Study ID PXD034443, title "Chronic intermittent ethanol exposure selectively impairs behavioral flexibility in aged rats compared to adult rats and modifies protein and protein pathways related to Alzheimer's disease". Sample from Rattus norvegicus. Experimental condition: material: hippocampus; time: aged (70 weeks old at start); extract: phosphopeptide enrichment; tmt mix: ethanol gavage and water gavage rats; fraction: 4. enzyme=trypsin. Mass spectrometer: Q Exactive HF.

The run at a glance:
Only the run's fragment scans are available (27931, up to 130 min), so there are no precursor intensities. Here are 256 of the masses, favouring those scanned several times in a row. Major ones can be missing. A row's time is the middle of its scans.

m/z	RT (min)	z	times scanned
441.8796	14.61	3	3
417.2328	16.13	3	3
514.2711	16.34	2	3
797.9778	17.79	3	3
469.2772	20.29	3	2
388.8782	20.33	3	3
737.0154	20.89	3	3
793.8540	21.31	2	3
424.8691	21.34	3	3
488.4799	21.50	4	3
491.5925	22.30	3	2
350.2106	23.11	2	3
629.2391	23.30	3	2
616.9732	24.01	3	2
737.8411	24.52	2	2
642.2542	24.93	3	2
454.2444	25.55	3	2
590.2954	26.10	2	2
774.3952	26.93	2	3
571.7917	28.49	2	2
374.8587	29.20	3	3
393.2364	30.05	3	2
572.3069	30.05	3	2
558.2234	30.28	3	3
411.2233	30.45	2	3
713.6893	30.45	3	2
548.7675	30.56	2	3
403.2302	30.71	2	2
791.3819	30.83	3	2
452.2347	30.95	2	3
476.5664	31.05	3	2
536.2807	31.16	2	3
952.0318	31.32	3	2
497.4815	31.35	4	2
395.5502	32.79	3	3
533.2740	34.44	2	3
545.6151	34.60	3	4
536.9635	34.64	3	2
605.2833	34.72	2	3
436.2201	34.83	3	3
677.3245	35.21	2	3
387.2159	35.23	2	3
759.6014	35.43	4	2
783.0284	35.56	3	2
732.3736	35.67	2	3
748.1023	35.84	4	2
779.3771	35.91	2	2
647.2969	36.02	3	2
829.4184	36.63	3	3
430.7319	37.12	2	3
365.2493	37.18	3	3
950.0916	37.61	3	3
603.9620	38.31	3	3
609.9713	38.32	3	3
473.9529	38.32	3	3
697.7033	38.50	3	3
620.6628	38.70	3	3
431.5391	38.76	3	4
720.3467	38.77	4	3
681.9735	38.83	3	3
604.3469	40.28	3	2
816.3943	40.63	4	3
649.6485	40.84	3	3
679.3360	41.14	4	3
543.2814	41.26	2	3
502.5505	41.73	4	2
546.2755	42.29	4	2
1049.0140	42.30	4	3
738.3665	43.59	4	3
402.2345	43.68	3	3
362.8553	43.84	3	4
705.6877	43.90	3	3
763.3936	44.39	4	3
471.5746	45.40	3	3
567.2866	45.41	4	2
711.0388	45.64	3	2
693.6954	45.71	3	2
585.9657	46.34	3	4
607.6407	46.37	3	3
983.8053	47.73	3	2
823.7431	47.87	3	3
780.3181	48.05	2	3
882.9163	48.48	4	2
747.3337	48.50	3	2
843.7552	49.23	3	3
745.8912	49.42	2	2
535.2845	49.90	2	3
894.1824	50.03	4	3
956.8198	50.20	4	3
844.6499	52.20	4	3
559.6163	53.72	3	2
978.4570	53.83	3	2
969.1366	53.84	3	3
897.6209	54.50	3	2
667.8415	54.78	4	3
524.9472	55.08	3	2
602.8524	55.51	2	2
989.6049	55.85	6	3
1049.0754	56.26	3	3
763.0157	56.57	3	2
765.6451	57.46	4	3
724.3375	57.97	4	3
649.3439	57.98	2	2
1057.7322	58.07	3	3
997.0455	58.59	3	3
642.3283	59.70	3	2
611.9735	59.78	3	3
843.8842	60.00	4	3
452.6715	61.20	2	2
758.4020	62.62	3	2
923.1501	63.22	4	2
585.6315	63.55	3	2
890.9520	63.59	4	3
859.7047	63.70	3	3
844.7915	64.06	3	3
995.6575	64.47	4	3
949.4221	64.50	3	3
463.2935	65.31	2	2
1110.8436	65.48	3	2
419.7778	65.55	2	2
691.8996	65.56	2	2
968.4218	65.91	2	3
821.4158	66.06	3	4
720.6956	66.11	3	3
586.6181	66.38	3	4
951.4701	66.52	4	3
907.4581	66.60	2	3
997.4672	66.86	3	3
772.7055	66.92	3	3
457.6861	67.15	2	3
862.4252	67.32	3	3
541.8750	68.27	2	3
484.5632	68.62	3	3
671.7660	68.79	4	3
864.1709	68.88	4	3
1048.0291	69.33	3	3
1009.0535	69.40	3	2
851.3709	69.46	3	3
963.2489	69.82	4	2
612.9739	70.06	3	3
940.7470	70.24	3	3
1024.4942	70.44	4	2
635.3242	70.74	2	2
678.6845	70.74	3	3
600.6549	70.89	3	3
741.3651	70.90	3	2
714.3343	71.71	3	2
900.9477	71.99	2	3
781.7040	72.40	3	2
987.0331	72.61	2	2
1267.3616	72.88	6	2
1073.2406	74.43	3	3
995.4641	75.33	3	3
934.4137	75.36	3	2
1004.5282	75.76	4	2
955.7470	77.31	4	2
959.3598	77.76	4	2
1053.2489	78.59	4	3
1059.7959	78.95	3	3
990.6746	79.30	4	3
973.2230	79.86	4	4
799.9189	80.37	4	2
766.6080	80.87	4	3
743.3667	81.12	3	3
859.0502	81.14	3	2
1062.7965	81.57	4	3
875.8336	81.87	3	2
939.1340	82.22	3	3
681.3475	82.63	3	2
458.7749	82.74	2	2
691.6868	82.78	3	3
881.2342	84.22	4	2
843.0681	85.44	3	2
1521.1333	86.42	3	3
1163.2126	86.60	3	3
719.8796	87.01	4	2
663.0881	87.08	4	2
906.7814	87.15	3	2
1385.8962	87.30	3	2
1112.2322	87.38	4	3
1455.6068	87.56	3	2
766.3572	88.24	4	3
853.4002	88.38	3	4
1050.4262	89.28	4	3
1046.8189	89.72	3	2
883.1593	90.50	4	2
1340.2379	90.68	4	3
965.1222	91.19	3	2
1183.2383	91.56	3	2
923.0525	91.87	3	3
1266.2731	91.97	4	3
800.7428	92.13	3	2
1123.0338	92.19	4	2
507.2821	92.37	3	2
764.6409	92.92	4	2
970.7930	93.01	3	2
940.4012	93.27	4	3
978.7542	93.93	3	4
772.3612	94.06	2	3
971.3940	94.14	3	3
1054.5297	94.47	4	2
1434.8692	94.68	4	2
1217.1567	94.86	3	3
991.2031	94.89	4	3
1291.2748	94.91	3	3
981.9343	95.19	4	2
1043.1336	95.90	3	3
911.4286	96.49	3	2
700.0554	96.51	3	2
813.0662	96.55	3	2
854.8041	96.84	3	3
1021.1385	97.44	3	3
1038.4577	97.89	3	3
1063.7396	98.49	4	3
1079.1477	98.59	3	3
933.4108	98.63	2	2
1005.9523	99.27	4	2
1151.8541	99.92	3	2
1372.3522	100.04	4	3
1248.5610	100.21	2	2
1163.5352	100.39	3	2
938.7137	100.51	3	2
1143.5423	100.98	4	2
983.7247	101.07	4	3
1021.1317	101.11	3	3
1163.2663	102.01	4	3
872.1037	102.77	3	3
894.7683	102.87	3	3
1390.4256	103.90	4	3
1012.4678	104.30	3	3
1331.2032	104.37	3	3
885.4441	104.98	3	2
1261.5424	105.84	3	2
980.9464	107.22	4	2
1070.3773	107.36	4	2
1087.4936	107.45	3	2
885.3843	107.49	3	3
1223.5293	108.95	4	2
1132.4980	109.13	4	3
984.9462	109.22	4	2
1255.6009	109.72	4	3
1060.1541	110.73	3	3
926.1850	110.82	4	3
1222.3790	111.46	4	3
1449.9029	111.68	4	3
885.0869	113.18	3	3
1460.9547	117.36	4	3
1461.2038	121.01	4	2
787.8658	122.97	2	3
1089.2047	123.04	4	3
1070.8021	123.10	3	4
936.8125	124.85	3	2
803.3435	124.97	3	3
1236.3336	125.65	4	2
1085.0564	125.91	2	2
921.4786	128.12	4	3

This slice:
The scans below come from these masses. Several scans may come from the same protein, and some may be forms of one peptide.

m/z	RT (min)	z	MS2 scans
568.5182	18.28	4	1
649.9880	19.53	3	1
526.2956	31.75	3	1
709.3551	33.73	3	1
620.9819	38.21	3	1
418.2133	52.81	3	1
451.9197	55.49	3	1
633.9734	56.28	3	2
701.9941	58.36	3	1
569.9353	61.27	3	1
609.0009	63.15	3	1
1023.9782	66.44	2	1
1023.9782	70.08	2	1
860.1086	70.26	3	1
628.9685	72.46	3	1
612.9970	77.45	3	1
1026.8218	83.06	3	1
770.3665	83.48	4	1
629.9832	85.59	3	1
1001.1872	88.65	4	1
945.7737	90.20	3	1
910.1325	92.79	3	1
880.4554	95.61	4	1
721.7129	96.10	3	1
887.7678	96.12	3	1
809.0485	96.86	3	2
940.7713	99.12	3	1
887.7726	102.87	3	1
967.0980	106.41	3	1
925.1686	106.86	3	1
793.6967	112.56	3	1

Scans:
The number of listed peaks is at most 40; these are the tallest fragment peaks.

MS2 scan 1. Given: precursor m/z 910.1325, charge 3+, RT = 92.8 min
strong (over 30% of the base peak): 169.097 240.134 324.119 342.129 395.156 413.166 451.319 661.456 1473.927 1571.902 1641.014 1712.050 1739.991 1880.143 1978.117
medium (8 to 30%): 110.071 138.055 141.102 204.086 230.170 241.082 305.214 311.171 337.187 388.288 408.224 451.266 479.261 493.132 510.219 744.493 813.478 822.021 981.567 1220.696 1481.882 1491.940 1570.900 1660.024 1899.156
Sequence: [+42.0106]-S[+79.9663]ETAPAAPAAPAPAEK[+304.2071]T[+79.9663]PIK[+304.2071] [favoured, 70%]; or [+42.0106]-SET[+79.9663]APAAPAAPAPAEK[+304.2071]T[+79.9663]PIK[+304.2071] [outside chance, 20%]
The peaks do not settle the modification site.
From: Histone H1.4 (H1-4, P15865)
Annotation (first sequence): 240.134 [int. APA], 241.082 [b2-98], 305.214 [tag ion], 311.171 [int. APAA], 337.187 [int. PAAP], 342.129 [b3-98], 408.224 [int. PAAPA], 413.166 [b4-98], 451.319 [y1], 479.261 [int. PAAPAA], 493.132 [b4-18], 510.219 [b5-98], 661.456 [y3], 744.493 [y4-98], 813.478 [y9-17^2+], 981.567 [y13-17^2+], 1473.927 [y8-98], 1571.902 [y8], 1739.991 [y10]

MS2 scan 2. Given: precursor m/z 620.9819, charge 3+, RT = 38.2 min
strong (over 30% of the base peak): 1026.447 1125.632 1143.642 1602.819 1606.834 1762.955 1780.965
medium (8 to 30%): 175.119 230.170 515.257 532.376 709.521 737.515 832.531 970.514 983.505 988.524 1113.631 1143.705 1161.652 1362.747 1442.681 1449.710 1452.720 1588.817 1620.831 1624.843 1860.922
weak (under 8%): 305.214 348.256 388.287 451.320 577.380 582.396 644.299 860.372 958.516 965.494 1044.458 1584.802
Sequence: [+304.2071]-K[+304.2071]PS[+79.9663]SEEGGPER [probable, 95%]
From: Regulating synaptic membrane exocytosis protein 1 (Rims1, Q9JIR4)
Annotation: 175.119 [y1], 305.214 [tag ion], 515.257 [y5], 644.299 [y6], 709.521 [a1], 737.515 [b1], 860.372 [y8], 1026.447 [y10-98], 1362.747 [b8-98], 1860.922 [precursor]

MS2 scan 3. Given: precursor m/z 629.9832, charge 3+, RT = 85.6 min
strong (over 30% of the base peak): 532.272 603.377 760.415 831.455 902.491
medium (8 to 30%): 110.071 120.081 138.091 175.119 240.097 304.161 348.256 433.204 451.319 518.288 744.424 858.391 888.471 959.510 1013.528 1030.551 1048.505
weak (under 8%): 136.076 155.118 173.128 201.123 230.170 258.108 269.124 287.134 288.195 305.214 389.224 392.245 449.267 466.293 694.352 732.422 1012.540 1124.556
Sequence: [+304.2071]-SGS[+79.9663]IEQASLVVEER [secure, 99%]
From: Regulating synaptic membrane exocytosis protein 1 (Rims1, Q9JIR4)
Annotation: 173.128 [int. SL-28], 175.119 [y1], 201.123 [int. SL], 240.097 [int. EQ-18], 258.108 [int. EQ], 287.134 [y2-17], 304.161 [y2], 305.214 [tag ion], 392.245 [b1], 433.204 [y3], 449.267 [b2], 518.288 [b3-98], 532.272 [y4], 744.424 [y6], 760.415 [b5-98], 831.455 [y7], 858.391 [b5], 888.471 [b6-98], 902.491 [y8], 959.510 [b7-98], 1012.540 [y9-18], 1013.528 [y9-17], 1030.551 [y9]

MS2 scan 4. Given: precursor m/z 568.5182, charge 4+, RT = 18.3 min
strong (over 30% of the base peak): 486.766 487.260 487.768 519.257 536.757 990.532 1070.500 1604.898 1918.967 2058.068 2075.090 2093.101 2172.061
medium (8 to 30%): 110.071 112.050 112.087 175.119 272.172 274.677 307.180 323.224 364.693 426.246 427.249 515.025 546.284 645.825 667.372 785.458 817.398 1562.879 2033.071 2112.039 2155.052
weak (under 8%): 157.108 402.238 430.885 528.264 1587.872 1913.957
Sequence: [+304.2071]-SRS[+79.9663]VS[+79.9663]PHRGDDQGRPR [favoured, 75%]; or [+304.2071]-S[+79.9663]RSVS[+79.9663]PHRGDDQGRPR [outside chance, 10%]
The peaks do not settle the modification site.
From: Regulating synaptic membrane exocytosis protein 1 (Rims1, Q9JIR4)
Annotation (first sequence): 110.071 [Imm-H], 112.087 [Imm-R-17], 157.108 [y1-18], 175.119 [y1], 272.172 [y2], 274.677 [b2^2+], 307.180 [y5^2+], 364.693 [y6^2+], 430.885 [y11^3+], 645.825 [y11^2+]

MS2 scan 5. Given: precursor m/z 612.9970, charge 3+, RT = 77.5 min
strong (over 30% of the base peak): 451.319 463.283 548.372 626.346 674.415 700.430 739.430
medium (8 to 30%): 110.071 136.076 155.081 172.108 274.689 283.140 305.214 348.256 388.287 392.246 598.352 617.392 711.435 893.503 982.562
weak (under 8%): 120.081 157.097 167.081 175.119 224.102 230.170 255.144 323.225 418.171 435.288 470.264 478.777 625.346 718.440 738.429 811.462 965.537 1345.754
Sequence: [+304.2071]-SAYLPGQTS[+79.9663]PK[+304.2071] [probable, 95%]; or [+304.2071]-SAYLPGQT[+79.9663]SPK[+304.2071] [outside chance, 5%]
The peaks do not settle the modification site.
From: BTB/POZ domain-containing protein 7 (Btbd7, A0A0G2K9E3)
Annotation (first sequence): 136.076 [Imm-Y], 155.081 [int. PG], 274.689 [y2^2+], 283.140 [int. PGQ], 305.214 [tag ion], 392.246 [b1], 435.288 [a2], 451.319 [y1], 463.283 [b2], 548.372 [y2], 598.352 [a3], 617.392 [y3-98], 626.346 [b3], 711.435 [a4], 718.440 [y4-98], 739.430 [b4], 893.503 [b6]

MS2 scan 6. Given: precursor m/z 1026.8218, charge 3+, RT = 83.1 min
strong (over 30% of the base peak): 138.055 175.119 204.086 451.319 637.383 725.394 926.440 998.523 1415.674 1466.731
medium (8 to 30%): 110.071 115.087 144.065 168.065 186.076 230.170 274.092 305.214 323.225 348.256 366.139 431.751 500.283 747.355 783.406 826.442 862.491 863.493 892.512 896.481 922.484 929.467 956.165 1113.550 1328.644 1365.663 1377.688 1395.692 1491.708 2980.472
Sequence: [+304.2071]-S[+79.9663]RSQT[+79.9663]PLSTAAVSSQDTATPGAPLDR [outside chance, 35%]; or [+304.2071]-SRS[+79.9663]QT[+79.9663]PLSTAAVSSQDTATPGAPLDR [outside chance, 35%]; or [+304.2071]-S[+79.9663]RS[+79.9663]QTPLSTAAVSSQDTATPGAPLDR [outside chance, 10%]
The peaks do not settle the modification site.
From: a variant or close relative of Regulating synaptic membrane exocytosis protein 1 (Rims1, Q9JIR4), if the peptide is right
Annotation (first sequence): 175.119 [y1], 305.214 [tag ion], 500.283 [y4], 725.394 [y7], 783.406 [b12-98^2+], 826.442 [y8], 926.440 [b5-98], 998.523 [y10], 1113.550 [y11], 1328.644 [y13], 1395.692 [b10-98], 1415.674 [y14], 1466.731 [b11-98]

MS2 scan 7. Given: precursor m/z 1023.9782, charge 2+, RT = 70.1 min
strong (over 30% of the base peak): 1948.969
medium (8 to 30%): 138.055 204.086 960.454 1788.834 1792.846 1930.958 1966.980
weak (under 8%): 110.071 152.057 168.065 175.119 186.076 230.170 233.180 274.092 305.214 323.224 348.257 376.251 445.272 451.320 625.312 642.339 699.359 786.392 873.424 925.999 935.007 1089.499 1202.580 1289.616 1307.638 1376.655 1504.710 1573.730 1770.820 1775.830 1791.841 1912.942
Sequence: [+304.2071]-AS[+79.9663]QSSLESSSGPPC[+57.0215]IR [secure, 98%]
From: Regulating synaptic membrane exocytosis protein 1 (Rims1, Q9JIR4)
Annotation: 175.119 [y1], 305.214 [tag ion], 348.257 [a1], 376.251 [b1], 445.272 [b2-98], 625.312 [y5-17], 642.339 [y5], 699.359 [y6], 786.392 [y7], 873.424 [y8], 960.454 [y9], 1089.499 [y10], 1202.580 [y11], 1289.616 [y12], 1307.638 [b11-98], 1376.655 [y13], 1504.710 [y14], 1573.730 [y15-98]

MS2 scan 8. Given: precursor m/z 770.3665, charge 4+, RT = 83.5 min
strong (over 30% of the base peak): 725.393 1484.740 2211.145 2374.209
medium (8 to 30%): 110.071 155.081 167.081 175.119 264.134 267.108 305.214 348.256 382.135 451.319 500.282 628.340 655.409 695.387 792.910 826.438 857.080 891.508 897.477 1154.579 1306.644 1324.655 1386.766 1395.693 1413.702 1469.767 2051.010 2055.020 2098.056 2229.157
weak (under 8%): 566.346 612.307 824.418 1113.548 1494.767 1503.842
Sequence: [+304.2071]-SRSQT[+79.9663]PLSTAAVS[+79.9663]SQDTATPGAPLDR [outside chance, 30%]; or [+304.2071]-SRSQT[+79.9663]PLSTAAVSS[+79.9663]QDTATPGAPLDR [outside chance, 20%]; or [+304.2071]-SRSQT[+79.9663]PLS[+79.9663]TAAVSSQDTATPGAPLDR [outside chance, 10%]
The peaks do not settle the modification site.
From: a variant or close relative of Regulating synaptic membrane exocytosis protein 1 (Rims1, Q9JIR4), if the peptide is right
Annotation (first sequence): 155.081 [int. PG], 175.119 [y1], 305.214 [tag ion], 500.282 [y4], 612.307 [b8-18^2+], 628.340 [y6], 725.393 [y7], 826.438 [y8], 897.477 [y9], 1113.548 [y11], 1154.579 [b7], 1324.655 [b9-18], 1386.766 [b11-98], 1395.693 [b10-18], 1413.702 [b10], 1484.740 [b11]

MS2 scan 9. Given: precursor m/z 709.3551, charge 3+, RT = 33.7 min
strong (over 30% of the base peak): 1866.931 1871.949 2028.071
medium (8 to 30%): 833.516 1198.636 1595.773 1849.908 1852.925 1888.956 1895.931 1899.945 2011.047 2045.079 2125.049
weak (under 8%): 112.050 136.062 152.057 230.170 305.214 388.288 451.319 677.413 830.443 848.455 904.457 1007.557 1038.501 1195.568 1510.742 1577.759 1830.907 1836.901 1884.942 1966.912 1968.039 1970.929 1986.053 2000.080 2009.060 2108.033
Sequence: [+304.2071]-GRS[+79.9663]QDYSDRPEK[+304.2071] [favoured, 65%]; or [+304.2071]-GRSQDYS[+79.9663]DRPEK[+304.2071] [outside chance, 25%]
The peaks do not settle the modification site.
From: Regulating synaptic membrane exocytosis protein 1 (Rims1, Q9JIR4)
Annotation (first sequence): 305.214 [tag ion], 451.319 [y1], 677.413 [y3], 830.443 [b5-98], 833.516 [y4], 1195.568 [b8-98], 1198.636 [y7], 1510.742 [y10-98], 1577.759 [b11-98]

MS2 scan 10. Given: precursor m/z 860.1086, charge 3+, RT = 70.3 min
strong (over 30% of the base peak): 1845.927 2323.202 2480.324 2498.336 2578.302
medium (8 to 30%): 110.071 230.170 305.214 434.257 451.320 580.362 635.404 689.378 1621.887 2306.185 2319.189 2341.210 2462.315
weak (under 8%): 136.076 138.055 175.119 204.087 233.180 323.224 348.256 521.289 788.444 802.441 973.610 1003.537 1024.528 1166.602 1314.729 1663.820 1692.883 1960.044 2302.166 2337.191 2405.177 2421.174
Sequence: [+304.2071]-ESPAVSQYPEDRLS[+79.9663]PSK[+304.2071] [secure, 99%]
From: Bromodomain adjacent to zinc finger domain, 2A (Baz2a, A0ABK0LBX1)
Annotation: 136.076 [Imm-Y], 305.214 [tag ion], 434.257 [b1], 451.320 [y1], 521.289 [b2], 635.404 [y3], 689.378 [b4], 788.444 [b5], 973.610 [y6-98], 1003.537 [b7], 1166.602 [b8], 1314.729 [y9-98], 1663.820 [b12], 1692.883 [y12-98], 1845.927 [b14-98], 1960.044 [y15-98], 2578.302 [precursor]

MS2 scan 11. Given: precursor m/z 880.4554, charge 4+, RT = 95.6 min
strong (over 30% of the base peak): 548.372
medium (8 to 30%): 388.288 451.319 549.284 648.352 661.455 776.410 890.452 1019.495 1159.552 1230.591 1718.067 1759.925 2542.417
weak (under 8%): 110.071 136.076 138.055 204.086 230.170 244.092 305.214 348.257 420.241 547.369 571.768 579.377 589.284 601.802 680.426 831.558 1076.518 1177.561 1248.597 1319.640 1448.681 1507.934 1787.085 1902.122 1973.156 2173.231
Sequence: [+304.2071]-DEVQNEGTAAEADS[+79.9663]PLK[+304.2071]EDGLLPK[+304.2071] [secure, 99%]
From: Cell cycle and apoptosis regulator 2 (Ccar2, F1LM55)
Annotation: 244.092 [int. NE], 305.214 [tag ion], 420.241 [b1], 451.319 [y1], 548.372 [y2], 549.284 [b2], 648.352 [b3], 661.455 [y3], 776.410 [b4], 831.558 [y5], 890.452 [b5], 1019.495 [b6], 1076.518 [b7], 1159.552 [b8-18], 1177.561 [b8], 1230.591 [b9-18], 1248.597 [b9], 1319.640 [b10], 1448.681 [b11], 1507.934 [y8], 1718.067 [y10], 1787.085 [y11-98], 1902.122 [y12-98], 1973.156 [y13-98], 2173.231 [y15-98]

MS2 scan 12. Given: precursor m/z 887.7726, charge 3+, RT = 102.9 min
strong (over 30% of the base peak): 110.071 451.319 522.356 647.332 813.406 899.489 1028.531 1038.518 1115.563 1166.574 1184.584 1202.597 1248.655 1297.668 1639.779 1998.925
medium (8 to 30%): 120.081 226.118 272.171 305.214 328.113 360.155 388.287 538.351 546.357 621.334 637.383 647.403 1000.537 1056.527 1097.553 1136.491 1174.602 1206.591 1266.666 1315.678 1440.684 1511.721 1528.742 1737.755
Sequence: [+304.2071]-LQTHDESSLPLPQPS[+79.9663]PFMPR [secure, 99%]
From: Regulating synaptic membrane exocytosis protein 1 (Rims1, Q9JIR4)
Annotation: 110.071 [Imm-H], 120.081 [Imm-F], 226.118 [int. PQ], 272.171 [y2], 305.214 [tag ion], 546.357 [b2], 647.332 [y5], 647.403 [b3], 813.406 [y7-98], 899.489 [b5], 1000.537 [a6], 1028.531 [b6], 1038.518 [y9-98], 1056.527 [b16^2+], 1097.553 [b7-18], 1115.563 [b7], 1136.491 [y9], 1174.602 [a8], 1184.584 [b8-18], 1202.597 [b8], 1248.655 [y11-98], 1297.668 [b9-18], 1315.678 [b9], 1528.742 [y13-18]

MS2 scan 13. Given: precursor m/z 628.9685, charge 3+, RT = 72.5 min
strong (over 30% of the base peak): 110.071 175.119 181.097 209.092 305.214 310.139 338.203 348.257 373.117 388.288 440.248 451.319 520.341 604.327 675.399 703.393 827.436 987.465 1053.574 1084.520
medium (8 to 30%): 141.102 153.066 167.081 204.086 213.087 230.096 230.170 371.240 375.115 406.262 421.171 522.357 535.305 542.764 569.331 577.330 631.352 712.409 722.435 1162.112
Sequence: [+304.2071]-TES[+79.9663]VPC[+57.0215]DINNPVR [secure, 99%]
From: Kinase suppressor of ras 2 (Ksr2, M0RBD3)
Annotation: 175.119 [y1], 305.214 [tag ion], 371.240 [y3], 373.117 [int. PC[+57.0215]D], 406.262 [b1], 535.305 [b2], 542.764 [y9^2+], 604.327 [b3-98], 703.393 [b4-98], 712.409 [y6], 827.436 [y7], 987.465 [y8], 1084.520 [y9]

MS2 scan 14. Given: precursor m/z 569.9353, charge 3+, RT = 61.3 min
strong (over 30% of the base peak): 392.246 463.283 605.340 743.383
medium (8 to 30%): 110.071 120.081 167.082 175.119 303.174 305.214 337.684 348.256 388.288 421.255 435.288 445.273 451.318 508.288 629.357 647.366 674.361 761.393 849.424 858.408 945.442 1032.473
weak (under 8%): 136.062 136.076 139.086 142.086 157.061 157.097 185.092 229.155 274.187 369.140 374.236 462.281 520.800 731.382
Sequence: [+304.2071]-SAPSSDSS[+79.9663]PSFVR [probable, 95%]
From: Sterile alpha motif domain-containing protein 14 (Samd14, Q5BJU3)
Annotation: 120.081 [Imm-F], 157.097 [int. PS-28], 167.082 [int. PS-18], 175.119 [y1], 185.092 [int. PS], 274.187 [y2], 303.174 [y5^2+], 305.214 [tag ion], 337.684 [y6-98^2+], 392.246 [b1], 421.255 [y3], 435.288 [a2], 445.273 [b2-18], 463.283 [b2], 508.288 [y4], 605.340 [y5], 629.357 [b4-18], 647.366 [b4], 674.361 [y6-98], 761.393 [y7-98], 849.424 [b6]

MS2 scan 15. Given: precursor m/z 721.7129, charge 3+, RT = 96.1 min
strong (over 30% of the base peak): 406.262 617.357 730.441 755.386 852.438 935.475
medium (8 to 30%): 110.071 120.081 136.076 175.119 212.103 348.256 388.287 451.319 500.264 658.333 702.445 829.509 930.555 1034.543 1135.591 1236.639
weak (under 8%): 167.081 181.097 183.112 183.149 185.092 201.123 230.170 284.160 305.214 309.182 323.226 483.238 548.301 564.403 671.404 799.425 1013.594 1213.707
Sequence: [+304.2071]-TPNIVTTVT[+79.9663]PPGTPPMR [secure, 99%]
From: Kinase suppressor of ras 2 (Ksr2, M0RBD3)
Annotation: 175.119 [y1], 183.112 [int. VT-18], 201.123 [int. VT], 212.103 [int. PN], 305.214 [tag ion], 406.262 [b1], 483.238 [y4-17], 500.264 [y4], 617.357 [b3], 658.333 [y6], 702.445 [a4], 730.441 [b4], 755.386 [y7], 829.509 [b5], 852.438 [y8], 930.555 [b6], 935.475 [y9-98], 1013.594 [b7-18], 1034.543 [y10-98], 1135.591 [y11-98], 1213.707 [b9-98], 1236.639 [y12-98]

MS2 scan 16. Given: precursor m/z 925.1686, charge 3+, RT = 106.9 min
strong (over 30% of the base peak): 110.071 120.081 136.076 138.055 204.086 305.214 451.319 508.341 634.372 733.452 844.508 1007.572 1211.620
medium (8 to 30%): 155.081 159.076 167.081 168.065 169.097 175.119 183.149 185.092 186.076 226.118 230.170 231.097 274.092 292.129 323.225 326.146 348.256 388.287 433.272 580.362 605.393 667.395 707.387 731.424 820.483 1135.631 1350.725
Sequence: [+304.2071]-TLDPLYQQSLVFDESPQGK[+304.2071] [secure, 99%]
From: Regulating synaptic membrane exocytosis protein 1 (Rims1, Q9JIR4)
Annotation: 120.081 [Imm-F], 136.076 [Imm-Y], 167.081 [int. SP-18], 185.092 [int. SP], 226.118 [int. PQ], 292.129 [int. YQ], 305.214 [tag ion], 451.319 [y1], 508.341 [y2], 634.372 [b3], 731.424 [b4], 733.452 [y4], 820.483 [y5], 844.508 [b5], 1007.572 [b6], 1135.631 [b7], 1211.620 [y8], 1350.725 [b9]

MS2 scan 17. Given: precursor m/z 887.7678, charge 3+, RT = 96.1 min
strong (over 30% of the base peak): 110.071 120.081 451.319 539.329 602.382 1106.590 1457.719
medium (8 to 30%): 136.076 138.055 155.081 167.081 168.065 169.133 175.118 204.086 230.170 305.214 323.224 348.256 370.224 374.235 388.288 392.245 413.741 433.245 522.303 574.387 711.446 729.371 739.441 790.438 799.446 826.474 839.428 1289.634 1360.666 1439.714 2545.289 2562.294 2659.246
Sequence: [+304.2071]-SPLHSGPGS[+79.9663]PAGGSFC[+57.0215]LEPPGLR [probable, 85%]
From: Sterile alpha motif domain-containing protein 14 (Samd14, Q5BJU3)
Annotation: 110.071 [Imm-H], 120.081 [Imm-F], 155.081 [int. GP], 175.118 [y1], 305.214 [tag ion], 370.224 [b4^2+], 392.245 [b1], 413.741 [b5^2+], 433.245 [b6-18^2+], 522.303 [y5-17], 539.329 [y5], 574.387 [a3], 602.382 [b3], 711.446 [a4], 739.441 [b4], 826.474 [b5], 1106.590 [b9-98], 1289.634 [y12], 1360.666 [y13], 1439.714 [y14-18], 1457.719 [y14]

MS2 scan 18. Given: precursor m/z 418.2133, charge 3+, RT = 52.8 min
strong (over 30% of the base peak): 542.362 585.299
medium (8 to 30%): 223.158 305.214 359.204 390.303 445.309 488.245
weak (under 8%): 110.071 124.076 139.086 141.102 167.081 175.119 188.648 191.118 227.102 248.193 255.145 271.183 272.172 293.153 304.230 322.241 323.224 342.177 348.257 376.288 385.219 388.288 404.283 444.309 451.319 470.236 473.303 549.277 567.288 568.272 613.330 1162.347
Sequence: [+304.2071]-VS[+79.9663]PPESPR [secure, 99%]
From: Regulating synaptic membrane exocytosis protein 1 (Rims1, Q9JIR4)
Annotation: 175.119 [y1], 255.145 [y2-17], 272.172 [y2], 293.153 [y5^2+], 305.214 [tag ion], 342.177 [y3-17], 359.204 [y3], 376.288 [a1], 404.283 [b1], 470.236 [y4-18], 473.303 [b2-98], 488.245 [y4], 567.288 [y5-18], 568.272 [y5-17], 585.299 [y5]

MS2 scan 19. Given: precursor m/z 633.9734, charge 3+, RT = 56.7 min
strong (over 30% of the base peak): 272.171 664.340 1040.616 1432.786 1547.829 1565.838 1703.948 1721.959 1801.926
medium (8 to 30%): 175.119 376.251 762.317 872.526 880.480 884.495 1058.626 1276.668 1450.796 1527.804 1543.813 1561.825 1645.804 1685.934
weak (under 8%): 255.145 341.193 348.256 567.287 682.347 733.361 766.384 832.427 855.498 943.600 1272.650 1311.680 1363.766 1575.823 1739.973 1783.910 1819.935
Sequence: [+304.2071]-APATARVS[+79.9663]PPES[+79.9663]PR [secure, 99%]
From: Regulating synaptic membrane exocytosis protein 1 (Rims1, Q9JIR4)
Annotation: 175.119 [y1], 255.145 [y2-17], 272.171 [y2], 341.193 [y3-98], 348.256 [a1], 376.251 [b1], 567.287 [y5-98], 664.340 [y6-98], 762.317 [y6], 855.498 [b6-17], 872.526 [b6], 1040.616 [b8-98], 1363.766 [b11-98]

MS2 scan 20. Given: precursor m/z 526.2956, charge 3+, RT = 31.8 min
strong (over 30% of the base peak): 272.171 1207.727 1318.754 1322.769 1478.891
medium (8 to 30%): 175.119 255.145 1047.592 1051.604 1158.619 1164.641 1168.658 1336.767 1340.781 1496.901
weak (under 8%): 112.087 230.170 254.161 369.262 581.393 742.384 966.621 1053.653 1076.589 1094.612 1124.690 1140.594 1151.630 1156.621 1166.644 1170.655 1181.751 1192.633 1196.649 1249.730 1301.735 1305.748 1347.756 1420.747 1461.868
Sequence: [+304.2071]-K[+304.2071]ATGSAT[+79.9663]PR [secure, 99%]
From: a variant or close relative of Histone H1.4 (H1-4, P15865)
Annotation: 112.087 [Imm-R-17], 175.119 [y1], 254.161 [y2-18], 255.145 [y2-17], 272.171 [y2], 369.262 [b1^2+], 742.384 [y8-98], 966.621 [b4], 1053.653 [b5], 1124.690 [b6], 1207.727 [b7-98]

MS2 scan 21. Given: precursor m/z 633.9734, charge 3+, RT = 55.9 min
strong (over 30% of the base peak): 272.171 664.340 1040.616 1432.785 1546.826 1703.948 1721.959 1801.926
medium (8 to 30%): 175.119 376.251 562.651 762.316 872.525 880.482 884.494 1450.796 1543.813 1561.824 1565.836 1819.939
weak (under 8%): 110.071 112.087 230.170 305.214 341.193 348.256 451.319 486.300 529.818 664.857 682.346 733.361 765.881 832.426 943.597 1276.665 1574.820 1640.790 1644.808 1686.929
Same precursor as scan 19. The peaks in common include scan 19's b1, b6, y1, y2 and y6.
Sequence: [+304.2071]-APATARVS[+79.9663]PPES[+79.9663]PR [secure, 99%]
From: Regulating synaptic membrane exocytosis protein 1 (Rims1, Q9JIR4)
Annotation: 112.087 [Imm-R-17], 175.119 [y1], 272.171 [y2], 305.214 [tag ion], 341.193 [y3-98], 348.256 [a1], 376.251 [b1], 486.300 [b7^2+], 664.340 [y6-98], 762.316 [y6], 765.881 [b12-98^2+], 872.525 [b6], 1040.616 [b8-98]

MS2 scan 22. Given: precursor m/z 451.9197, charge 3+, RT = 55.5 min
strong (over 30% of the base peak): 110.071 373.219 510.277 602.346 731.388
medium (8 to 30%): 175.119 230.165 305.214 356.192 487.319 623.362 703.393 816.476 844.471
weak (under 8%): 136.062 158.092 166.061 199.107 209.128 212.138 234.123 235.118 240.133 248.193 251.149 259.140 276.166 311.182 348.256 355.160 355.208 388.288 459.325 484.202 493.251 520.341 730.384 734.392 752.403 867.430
Sequence: [+304.2071]-S[-18.0106]LDEIHPTR [probable, 85%]
From: Regulating synaptic membrane exocytosis protein 1 (Rims1, Q9JIR4)
Annotation: 110.071 [Imm-H], 158.092 [y1-17], 175.119 [y1], 199.107 [int. PT], 235.118 [int. HP], 251.149 [int. IH], 259.140 [y2-17], 276.166 [y2], 305.214 [tag ion], 355.208 [y3-18], 356.192 [y3-17], 373.219 [y3], 459.325 [a2], 487.319 [b2], 493.251 [y4-17], 510.277 [y4], 602.346 [b3], 623.362 [y5], 703.393 [a4], 731.388 [b4], 734.392 [y6-18], 752.403 [y6], 816.476 [a5], 844.471 [b5], 867.430 [y7]

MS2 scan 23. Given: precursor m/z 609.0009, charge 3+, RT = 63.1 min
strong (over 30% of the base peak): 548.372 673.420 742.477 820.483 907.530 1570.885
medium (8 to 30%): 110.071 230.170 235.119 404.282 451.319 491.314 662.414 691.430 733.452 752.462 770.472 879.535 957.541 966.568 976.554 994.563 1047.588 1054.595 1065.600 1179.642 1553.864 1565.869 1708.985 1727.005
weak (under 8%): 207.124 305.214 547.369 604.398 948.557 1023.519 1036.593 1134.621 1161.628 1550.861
Sequence: [+304.2071]-VSLS[+79.9663]PHSANPK[+304.2071] [secure, 99%]
From: NAC alpha domain containing (Nacad, A0ABK0L8A8)
Annotation: 110.071 [Imm-H], 207.124 [int. PH-28], 235.119 [int. PH], 305.214 [tag ion], 404.282 [b1], 451.319 [y1], 491.314 [b2], 548.372 [y2], 604.398 [b3], 662.414 [y3], 673.420 [b4-98], 733.452 [y4], 770.472 [b5-98], 820.483 [y5], 907.530 [b6-98], 957.541 [y6], 994.563 [b7-98], 1036.593 [y7-18], 1054.595 [y7], 1065.600 [b8-98], 1179.642 [b9-98]

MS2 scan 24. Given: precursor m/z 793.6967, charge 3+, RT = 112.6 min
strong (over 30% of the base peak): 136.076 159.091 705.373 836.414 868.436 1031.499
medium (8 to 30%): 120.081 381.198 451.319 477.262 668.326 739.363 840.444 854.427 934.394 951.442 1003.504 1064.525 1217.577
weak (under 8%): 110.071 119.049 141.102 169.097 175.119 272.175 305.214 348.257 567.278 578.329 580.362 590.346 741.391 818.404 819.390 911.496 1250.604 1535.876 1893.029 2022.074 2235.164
Sequence: [+304.2071]-GDLDYYWLDPATWHS[+79.9663]R [secure, 98%]
From: Regulating synaptic membrane exocytosis protein 1 (Rims1, Q9JIR4)
Annotation: 110.071 [Imm-H], 136.076 [Imm-Y], 141.102 [int. PA-28], 159.091 [Imm-W], 169.097 [int. PA], 175.119 [y1], 305.214 [tag ion], 381.198 [y3-98], 477.262 [b2], 567.278 [y4-98], 590.346 [b3], 668.326 [y5-98], 705.373 [b4], 739.363 [y6-98], 836.414 [y7-98], 840.444 [a5], 868.436 [b5], 934.394 [y7], 951.442 [y8-98], 1003.504 [a6], 1031.499 [b6], 1064.525 [y9-98], 1217.577 [b7], 1250.604 [y10-98]

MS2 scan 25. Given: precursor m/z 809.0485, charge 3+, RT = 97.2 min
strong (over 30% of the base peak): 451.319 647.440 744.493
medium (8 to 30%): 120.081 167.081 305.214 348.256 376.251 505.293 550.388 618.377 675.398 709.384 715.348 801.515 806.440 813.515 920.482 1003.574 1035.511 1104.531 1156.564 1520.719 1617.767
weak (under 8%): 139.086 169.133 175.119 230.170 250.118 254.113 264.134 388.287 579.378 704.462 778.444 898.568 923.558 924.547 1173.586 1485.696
Sequence: [+304.2071]-AELGMNDS[+79.9663]PSQS[+79.9663]PPVK[+304.2071] [probable, 90%]; or [+304.2071]-AELGMNDSPS[+79.9663]QS[+79.9663]PPVK[+304.2071] [outside chance, 5%]
The peaks do not settle the modification site.
From: Propionate--CoA ligase (Acss2, A0A8I6GJ11)
Annotation (first sequence): 305.214 [tag ion], 348.256 [a1], 376.251 [b1], 451.319 [y1], 505.293 [b2], 550.388 [y2], 618.377 [b3], 647.440 [y3], 675.398 [b4], 744.493 [y4], 778.444 [a5], 806.440 [b5], 813.515 [y5-98], 920.482 [b6], 1035.511 [b7], 1104.531 [b8-98]

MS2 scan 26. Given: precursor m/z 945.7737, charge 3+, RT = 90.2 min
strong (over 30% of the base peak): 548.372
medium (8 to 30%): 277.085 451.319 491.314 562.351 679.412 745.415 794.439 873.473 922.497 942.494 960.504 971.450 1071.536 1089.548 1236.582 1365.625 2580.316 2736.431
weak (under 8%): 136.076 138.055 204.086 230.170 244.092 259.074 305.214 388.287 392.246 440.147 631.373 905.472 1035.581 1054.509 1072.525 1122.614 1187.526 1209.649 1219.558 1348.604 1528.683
Sequence: [+304.2071]-SVAS[+79.9663]NQSEM[+15.9949]EYSSLQDMPK[+304.2071] [secure, 99%]
From: Cell cycle and apoptosis regulator 2 (Ccar2, F1LM55)
Annotation: 136.076 [Imm-Y], 244.092 [int. QD], 259.074 [int. EM[+15.9949]-18], 277.085 [int. EM[+15.9949]], 305.214 [tag ion], 392.246 [b1], 440.147 [int. M[+15.9949]EY], 451.319 [y1], 491.314 [b2], 548.372 [y2], 562.351 [b3], 631.373 [b4-98], 679.412 [y3], 745.415 [b5-98], 794.439 [y4], 873.473 [b6-98], 905.472 [y5-17], 922.497 [y5], 960.504 [b7-98], 971.450 [b6], 1035.581 [y6], 1089.548 [b8-98], 1122.614 [y7], 1187.526 [b8], 1209.649 [y8], 1236.582 [b9-98], 1365.625 [b10-98], 1528.683 [b11-98]

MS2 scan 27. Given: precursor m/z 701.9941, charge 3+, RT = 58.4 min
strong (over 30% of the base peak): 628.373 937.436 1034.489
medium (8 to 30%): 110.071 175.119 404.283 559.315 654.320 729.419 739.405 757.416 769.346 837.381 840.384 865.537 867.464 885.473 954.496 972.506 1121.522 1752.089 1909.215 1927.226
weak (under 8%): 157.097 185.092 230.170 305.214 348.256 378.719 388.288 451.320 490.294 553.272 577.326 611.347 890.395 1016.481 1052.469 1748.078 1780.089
Sequence: [+304.2071]-QGS[+79.9663]PTQSPPADTSFGSR [favoured, 70%]; or [+304.2071]-QGSPT[+79.9663]QSPPADTSFGSR [outside chance, 25%]
The peaks do not settle the modification site.
From: Regulating synaptic membrane exocytosis protein 1 (Rims1, Q9JIR4)
Annotation (first sequence): 157.097 [int. SP-28], 175.119 [y1], 185.092 [int. SP], 305.214 [tag ion], 490.294 [b2], 553.272 [y5], 559.315 [b3-98], 654.320 [y6], 757.416 [b5-98], 769.346 [y7], 837.381 [b5-18], 840.384 [y8], 885.473 [b6-98], 937.436 [y9], 972.506 [b7-98], 1016.481 [y10-18], 1034.489 [y10], 1052.469 [b7-18], 1121.522 [y11]

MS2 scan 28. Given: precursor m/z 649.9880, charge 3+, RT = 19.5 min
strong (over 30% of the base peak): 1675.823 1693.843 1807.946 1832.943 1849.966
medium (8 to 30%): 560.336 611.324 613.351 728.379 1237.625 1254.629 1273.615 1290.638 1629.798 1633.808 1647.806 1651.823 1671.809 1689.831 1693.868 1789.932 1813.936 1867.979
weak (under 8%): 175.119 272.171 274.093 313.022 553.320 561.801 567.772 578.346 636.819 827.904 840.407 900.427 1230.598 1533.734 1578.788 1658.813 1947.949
Sequence: [+304.2071]-SVS[+79.9663]PHRGDDQGRPR [uncertain, 60%]; or [+304.2071]-S[+79.9663]VSPHRGDDQGRPR [outside chance, 25%]
The peaks do not settle the modification site.
From: Regulating synaptic membrane exocytosis protein 1 (Rims1, Q9JIR4)
Annotation (first sequence): 175.119 [y1], 272.171 [y2], 560.336 [b3-98], 561.801 [b8-98^2+], 613.351 [y5], 636.819 [y11-18^2+], 728.379 [y6], 900.427 [y8], 1237.625 [b9-98], 1273.615 [y11-17], 1290.638 [y11], 1947.949 [precursor]

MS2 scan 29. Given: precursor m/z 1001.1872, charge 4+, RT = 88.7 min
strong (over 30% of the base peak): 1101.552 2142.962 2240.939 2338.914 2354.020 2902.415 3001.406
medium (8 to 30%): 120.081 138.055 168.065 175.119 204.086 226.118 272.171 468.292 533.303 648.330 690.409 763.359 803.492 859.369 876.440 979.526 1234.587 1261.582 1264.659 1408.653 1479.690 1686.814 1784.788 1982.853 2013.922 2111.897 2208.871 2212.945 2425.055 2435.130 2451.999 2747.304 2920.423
Sequence: [+304.2071]-ALHSEHAVDTHS[+79.9663]DS[+79.9663]EEELAAFC[+57.0215]PQLDDSTVAR [uncertain, 55%]; or [+304.2071]-ALHSEHAVDT[+79.9663]HSDS[+79.9663]EEELAAFC[+57.0215]PQLDDSTVAR [uncertain, 40%]
The peaks do not settle the modification site.
From: Fam134c protein (Retreg3, B2GV94)
Annotation (first sequence): 120.081 [Imm-F], 175.119 [y1], 226.118 [int. PQ], 533.303 [y5], 648.330 [y6], 763.359 [y7], 876.440 [y8], 979.526 [b6], 1101.552 [y10], 1261.582 [y11], 1264.659 [b9], 1408.653 [y12], 1479.690 [y13], 1686.814 [b13-98], 1784.788 [b13], 1982.853 [b15-98], 2111.897 [b16-98], 2240.939 [b17-98], 2338.914 [b17], 2354.020 [b18-98], 2425.055 [b19-98], 2451.999 [b18]

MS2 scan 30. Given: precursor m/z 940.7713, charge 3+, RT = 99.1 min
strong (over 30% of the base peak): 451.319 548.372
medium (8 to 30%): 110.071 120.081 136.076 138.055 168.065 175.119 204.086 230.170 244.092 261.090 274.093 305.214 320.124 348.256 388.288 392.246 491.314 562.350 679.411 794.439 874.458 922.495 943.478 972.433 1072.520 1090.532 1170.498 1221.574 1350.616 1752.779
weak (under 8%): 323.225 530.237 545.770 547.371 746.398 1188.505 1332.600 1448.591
Against scan 26, the neutral mass is about 15.01 Da lighter. Shared peaks include scan 26's b1, b2, b3, y1, y2, y3, y4 and y5.
Sequence: [+304.2071]-SVASN[+0.9840]QS[+79.9663]EMEYSSLQDMPK[+304.2071] [probable, 85%]; or [+304.2071]-SVASNQ[+0.9840]S[+79.9663]EMEYSSLQDMPK[+304.2071] [outside chance, 5%]
From: Cell cycle and apoptosis regulator 2 (Ccar2, F1LM55)
Annotation (first sequence): 136.076 [Imm-Y], 244.092 [int. N[+0.9840]Q], 261.090 [int. EM], 305.214 [tag ion], 392.246 [b1], 451.319 [y1], 491.314 [b2], 548.372 [y2], 562.350 [b3], 679.411 [y3], 746.398 [b5-18], 794.439 [y4], 874.458 [b6-18], 922.495 [y5], 1090.532 [b8-98], 1170.498 [b8-18], 1188.505 [b8], 1221.574 [b9-98], 1350.616 [b10-98], 1448.591 [b10]

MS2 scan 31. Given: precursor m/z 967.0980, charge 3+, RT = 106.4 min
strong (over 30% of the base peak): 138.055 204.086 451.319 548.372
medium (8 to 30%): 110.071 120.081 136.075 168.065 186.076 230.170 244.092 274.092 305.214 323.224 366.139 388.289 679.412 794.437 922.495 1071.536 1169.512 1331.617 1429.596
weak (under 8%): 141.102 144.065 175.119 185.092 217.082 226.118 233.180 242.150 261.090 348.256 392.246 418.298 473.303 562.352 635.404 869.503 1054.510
Compared with scan 26, the neutral mass is about 63.97 Da heavier. Recurring here: that scan's b1, b3, y1, y2, y3, y4 and y5.
Sequence: [+304.2071]-SVAS[+79.9663]NQS[+79.9663]EMEYSSLQDMPK[+304.2071] [probable, 95%]
From: Cell cycle and apoptosis regulator 2 (Ccar2, F1LM55)
Annotation: 136.075 [Imm-Y], 305.214 [tag ion], 392.246 [b1], 451.319 [y1], 473.303 [b2-18], 548.372 [y2], 562.352 [b3], 679.412 [y3], 794.437 [y4], 922.495 [y5], 1169.512 [b8-98], 1429.596 [b10-98]

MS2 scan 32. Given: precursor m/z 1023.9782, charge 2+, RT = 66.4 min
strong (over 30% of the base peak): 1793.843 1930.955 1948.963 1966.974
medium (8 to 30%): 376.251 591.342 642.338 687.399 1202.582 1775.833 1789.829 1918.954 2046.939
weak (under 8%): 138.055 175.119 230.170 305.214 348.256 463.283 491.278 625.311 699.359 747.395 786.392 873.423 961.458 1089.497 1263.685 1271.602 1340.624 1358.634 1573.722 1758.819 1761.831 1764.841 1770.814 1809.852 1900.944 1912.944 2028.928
The same precursor as scan 7, but 4 min earlier. A modification may sit on another residue here, which would move the fragments between the two sites. The peaks in common include scan 7's b1, y1, y5, y6, y7, y8, y10 and y11.
Sequence: [+304.2071]-ASQSS[+79.9663]LESSSGPPC[+57.0215]IR [probable, 85%]; or [+304.2071]-ASQS[+79.9663]SLESSSGPPC[+57.0215]IR [outside chance, 15%]
The peaks do not settle the modification site.
From: Regulating synaptic membrane exocytosis protein 1 (Rims1, Q9JIR4)
Annotation (first sequence): 175.119 [y1], 305.214 [tag ion], 348.256 [a1], 376.251 [b1], 463.283 [b2], 591.342 [b3], 625.311 [y5-17], 642.338 [y5], 699.359 [y6], 747.395 [b5-98], 786.392 [y7], 873.423 [y8], 1089.497 [y10], 1202.582 [y11], 1271.602 [y12-98], 1358.634 [y13-98], 1573.722 [y15-98], 2046.939 [precursor]

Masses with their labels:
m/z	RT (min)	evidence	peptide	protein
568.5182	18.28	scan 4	[+304.2071]-SRS[+79.9663]VS[+79.9663]PHRGDDQGRPR (site uncertain)	Rims1
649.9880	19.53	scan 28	[+304.2071]-SVS[+79.9663]PHRGDDQGRPR (site uncertain)	Rims1
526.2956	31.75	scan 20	[+304.2071]-K[+304.2071]ATGSAT[+79.9663]PR	a variant or close relative of H1-4
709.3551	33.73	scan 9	[+304.2071]-GRS[+79.9663]QDYSDRPEK[+304.2071] (site uncertain)	Rims1
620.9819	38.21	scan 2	[+304.2071]-K[+304.2071]PS[+79.9663]SEEGGPER	Rims1
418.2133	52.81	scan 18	[+304.2071]-VS[+79.9663]PPESPR	Rims1
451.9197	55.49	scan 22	[+304.2071]-S[-18.0106]LDEIHPTR	Rims1
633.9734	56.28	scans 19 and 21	[+304.2071]-APATARVS[+79.9663]PPES[+79.9663]PR	Rims1
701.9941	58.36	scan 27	[+304.2071]-QGS[+79.9663]PTQSPPADTSFGSR (site uncertain)	Rims1
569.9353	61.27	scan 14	[+304.2071]-SAPSSDSS[+79.9663]PSFVR	Samd14
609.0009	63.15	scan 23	[+304.2071]-VSLS[+79.9663]PHSANPK[+304.2071]	Nacad
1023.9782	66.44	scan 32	[+304.2071]-ASQSS[+79.9663]LESSSGPPC[+57.0215]IR (site uncertain)	Rims1
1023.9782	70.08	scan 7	[+304.2071]-AS[+79.9663]QSSLESSSGPPC[+57.0215]IR	Rims1
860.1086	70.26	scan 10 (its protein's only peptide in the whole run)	[+304.2071]-ESPAVSQYPEDRLS[+79.9663]PSK[+304.2071]	Baz2a (rests on one peptide)
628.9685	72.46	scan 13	[+304.2071]-TES[+79.9663]VPC[+57.0215]DINNPVR	Ksr2
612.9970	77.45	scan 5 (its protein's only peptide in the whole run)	[+304.2071]-SAYLPGQTS[+79.9663]PK[+304.2071] (site uncertain)	Btbd7 (rests on one peptide)
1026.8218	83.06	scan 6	[+304.2071]-S[+79.9663]RSQT[+79.9663]PLSTAAVSSQDTATPGAPLDR (only a guess)	a variant or close relative of Rims1, if the peptide is right
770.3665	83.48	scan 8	[+304.2071]-SRSQT[+79.9663]PLSTAAVS[+79.9663]SQDTATPGAPLDR (only a guess)	a variant or close relative of Rims1, if the peptide is right
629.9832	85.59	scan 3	[+304.2071]-SGS[+79.9663]IEQASLVVEER	Rims1
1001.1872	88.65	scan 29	[+304.2071]-ALHSEHAVDTHS[+79.9663]DS[+79.9663]EEELAAFC[+57.0215]PQLDDSTVAR (site uncertain)	Retreg3
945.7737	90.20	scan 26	[+304.2071]-SVAS[+79.9663]NQSEM[+15.9949]EYSSLQDMPK[+304.2071]	Ccar2
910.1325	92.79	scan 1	[+42.0106]-S[+79.9663]ETAPAAPAAPAPAEK[+304.2071]T[+79.9663]PIK[+304.2071] (site uncertain)	H1-4
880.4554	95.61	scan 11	[+304.2071]-DEVQNEGTAAEADS[+79.9663]PLK[+304.2071]EDGLLPK[+304.2071]	Ccar2
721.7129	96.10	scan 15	[+304.2071]-TPNIVTTVT[+79.9663]PPGTPPMR	Ksr2
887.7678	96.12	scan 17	[+304.2071]-SPLHSGPGS[+79.9663]PAGGSFC[+57.0215]LEPPGLR	Samd14
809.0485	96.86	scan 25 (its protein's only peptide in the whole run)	[+304.2071]-AELGMNDS[+79.9663]PSQS[+79.9663]PPVK[+304.2071] (site uncertain)	Acss2 (rests on one peptide)
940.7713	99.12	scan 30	[+304.2071]-SVASN[+0.9840]QS[+79.9663]EMEYSSLQDMPK[+304.2071]	Ccar2
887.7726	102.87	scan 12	[+304.2071]-LQTHDESSLPLPQPS[+79.9663]PFMPR	Rims1
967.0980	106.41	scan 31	[+304.2071]-SVAS[+79.9663]NQS[+79.9663]EMEYSSLQDMPK[+304.2071]	Ccar2
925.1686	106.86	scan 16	[+304.2071]-TLDPLYQQSLVFDESPQGK[+304.2071]	Rims1
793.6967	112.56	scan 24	[+304.2071]-GDLDYYWLDPATWHS[+79.9663]R	Rims1

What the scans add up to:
- Scans 1 and 20: 2 peptides of Histone H1.4 (H1-4, P15865) or of its close relatives.
- Scans 2, 3, 4, 7, 9, 12, 16, 18, 19, 21, 22, 24, 27, 28 and 32: 13 peptides of Regulating synaptic membrane exocytosis protein 1 (Rims1, Q9JIR4). These scans cover residues 93-103, 344-355, 436-449, 574-589, 881-900, 965-980, 991-999, 1173-1189, 1201-1214, 1522-1540 and 1599-1614 of its 1615 residues. Scans 6 and 8 may belong here too.
- Scans 11, 26, 30 and 31: 2 peptides of Cell cycle and apoptosis regulator 2 (Ccar2, F1LM55). These scans cover residues 599-622 and 674-692 of its 922 residues.
- Scans 13 and 15: 2 peptides of Kinase suppressor of ras 2 (Ksr2, M0RBD3). These scans cover residues 264-280 and 472-484 of its 950 residues.
- Scans 14 and 17: 2 peptides of Sterile alpha motif domain-containing protein 14 (Samd14, Q5BJU3). These scans cover residues 84-106 and 144-156 of its 417 residues.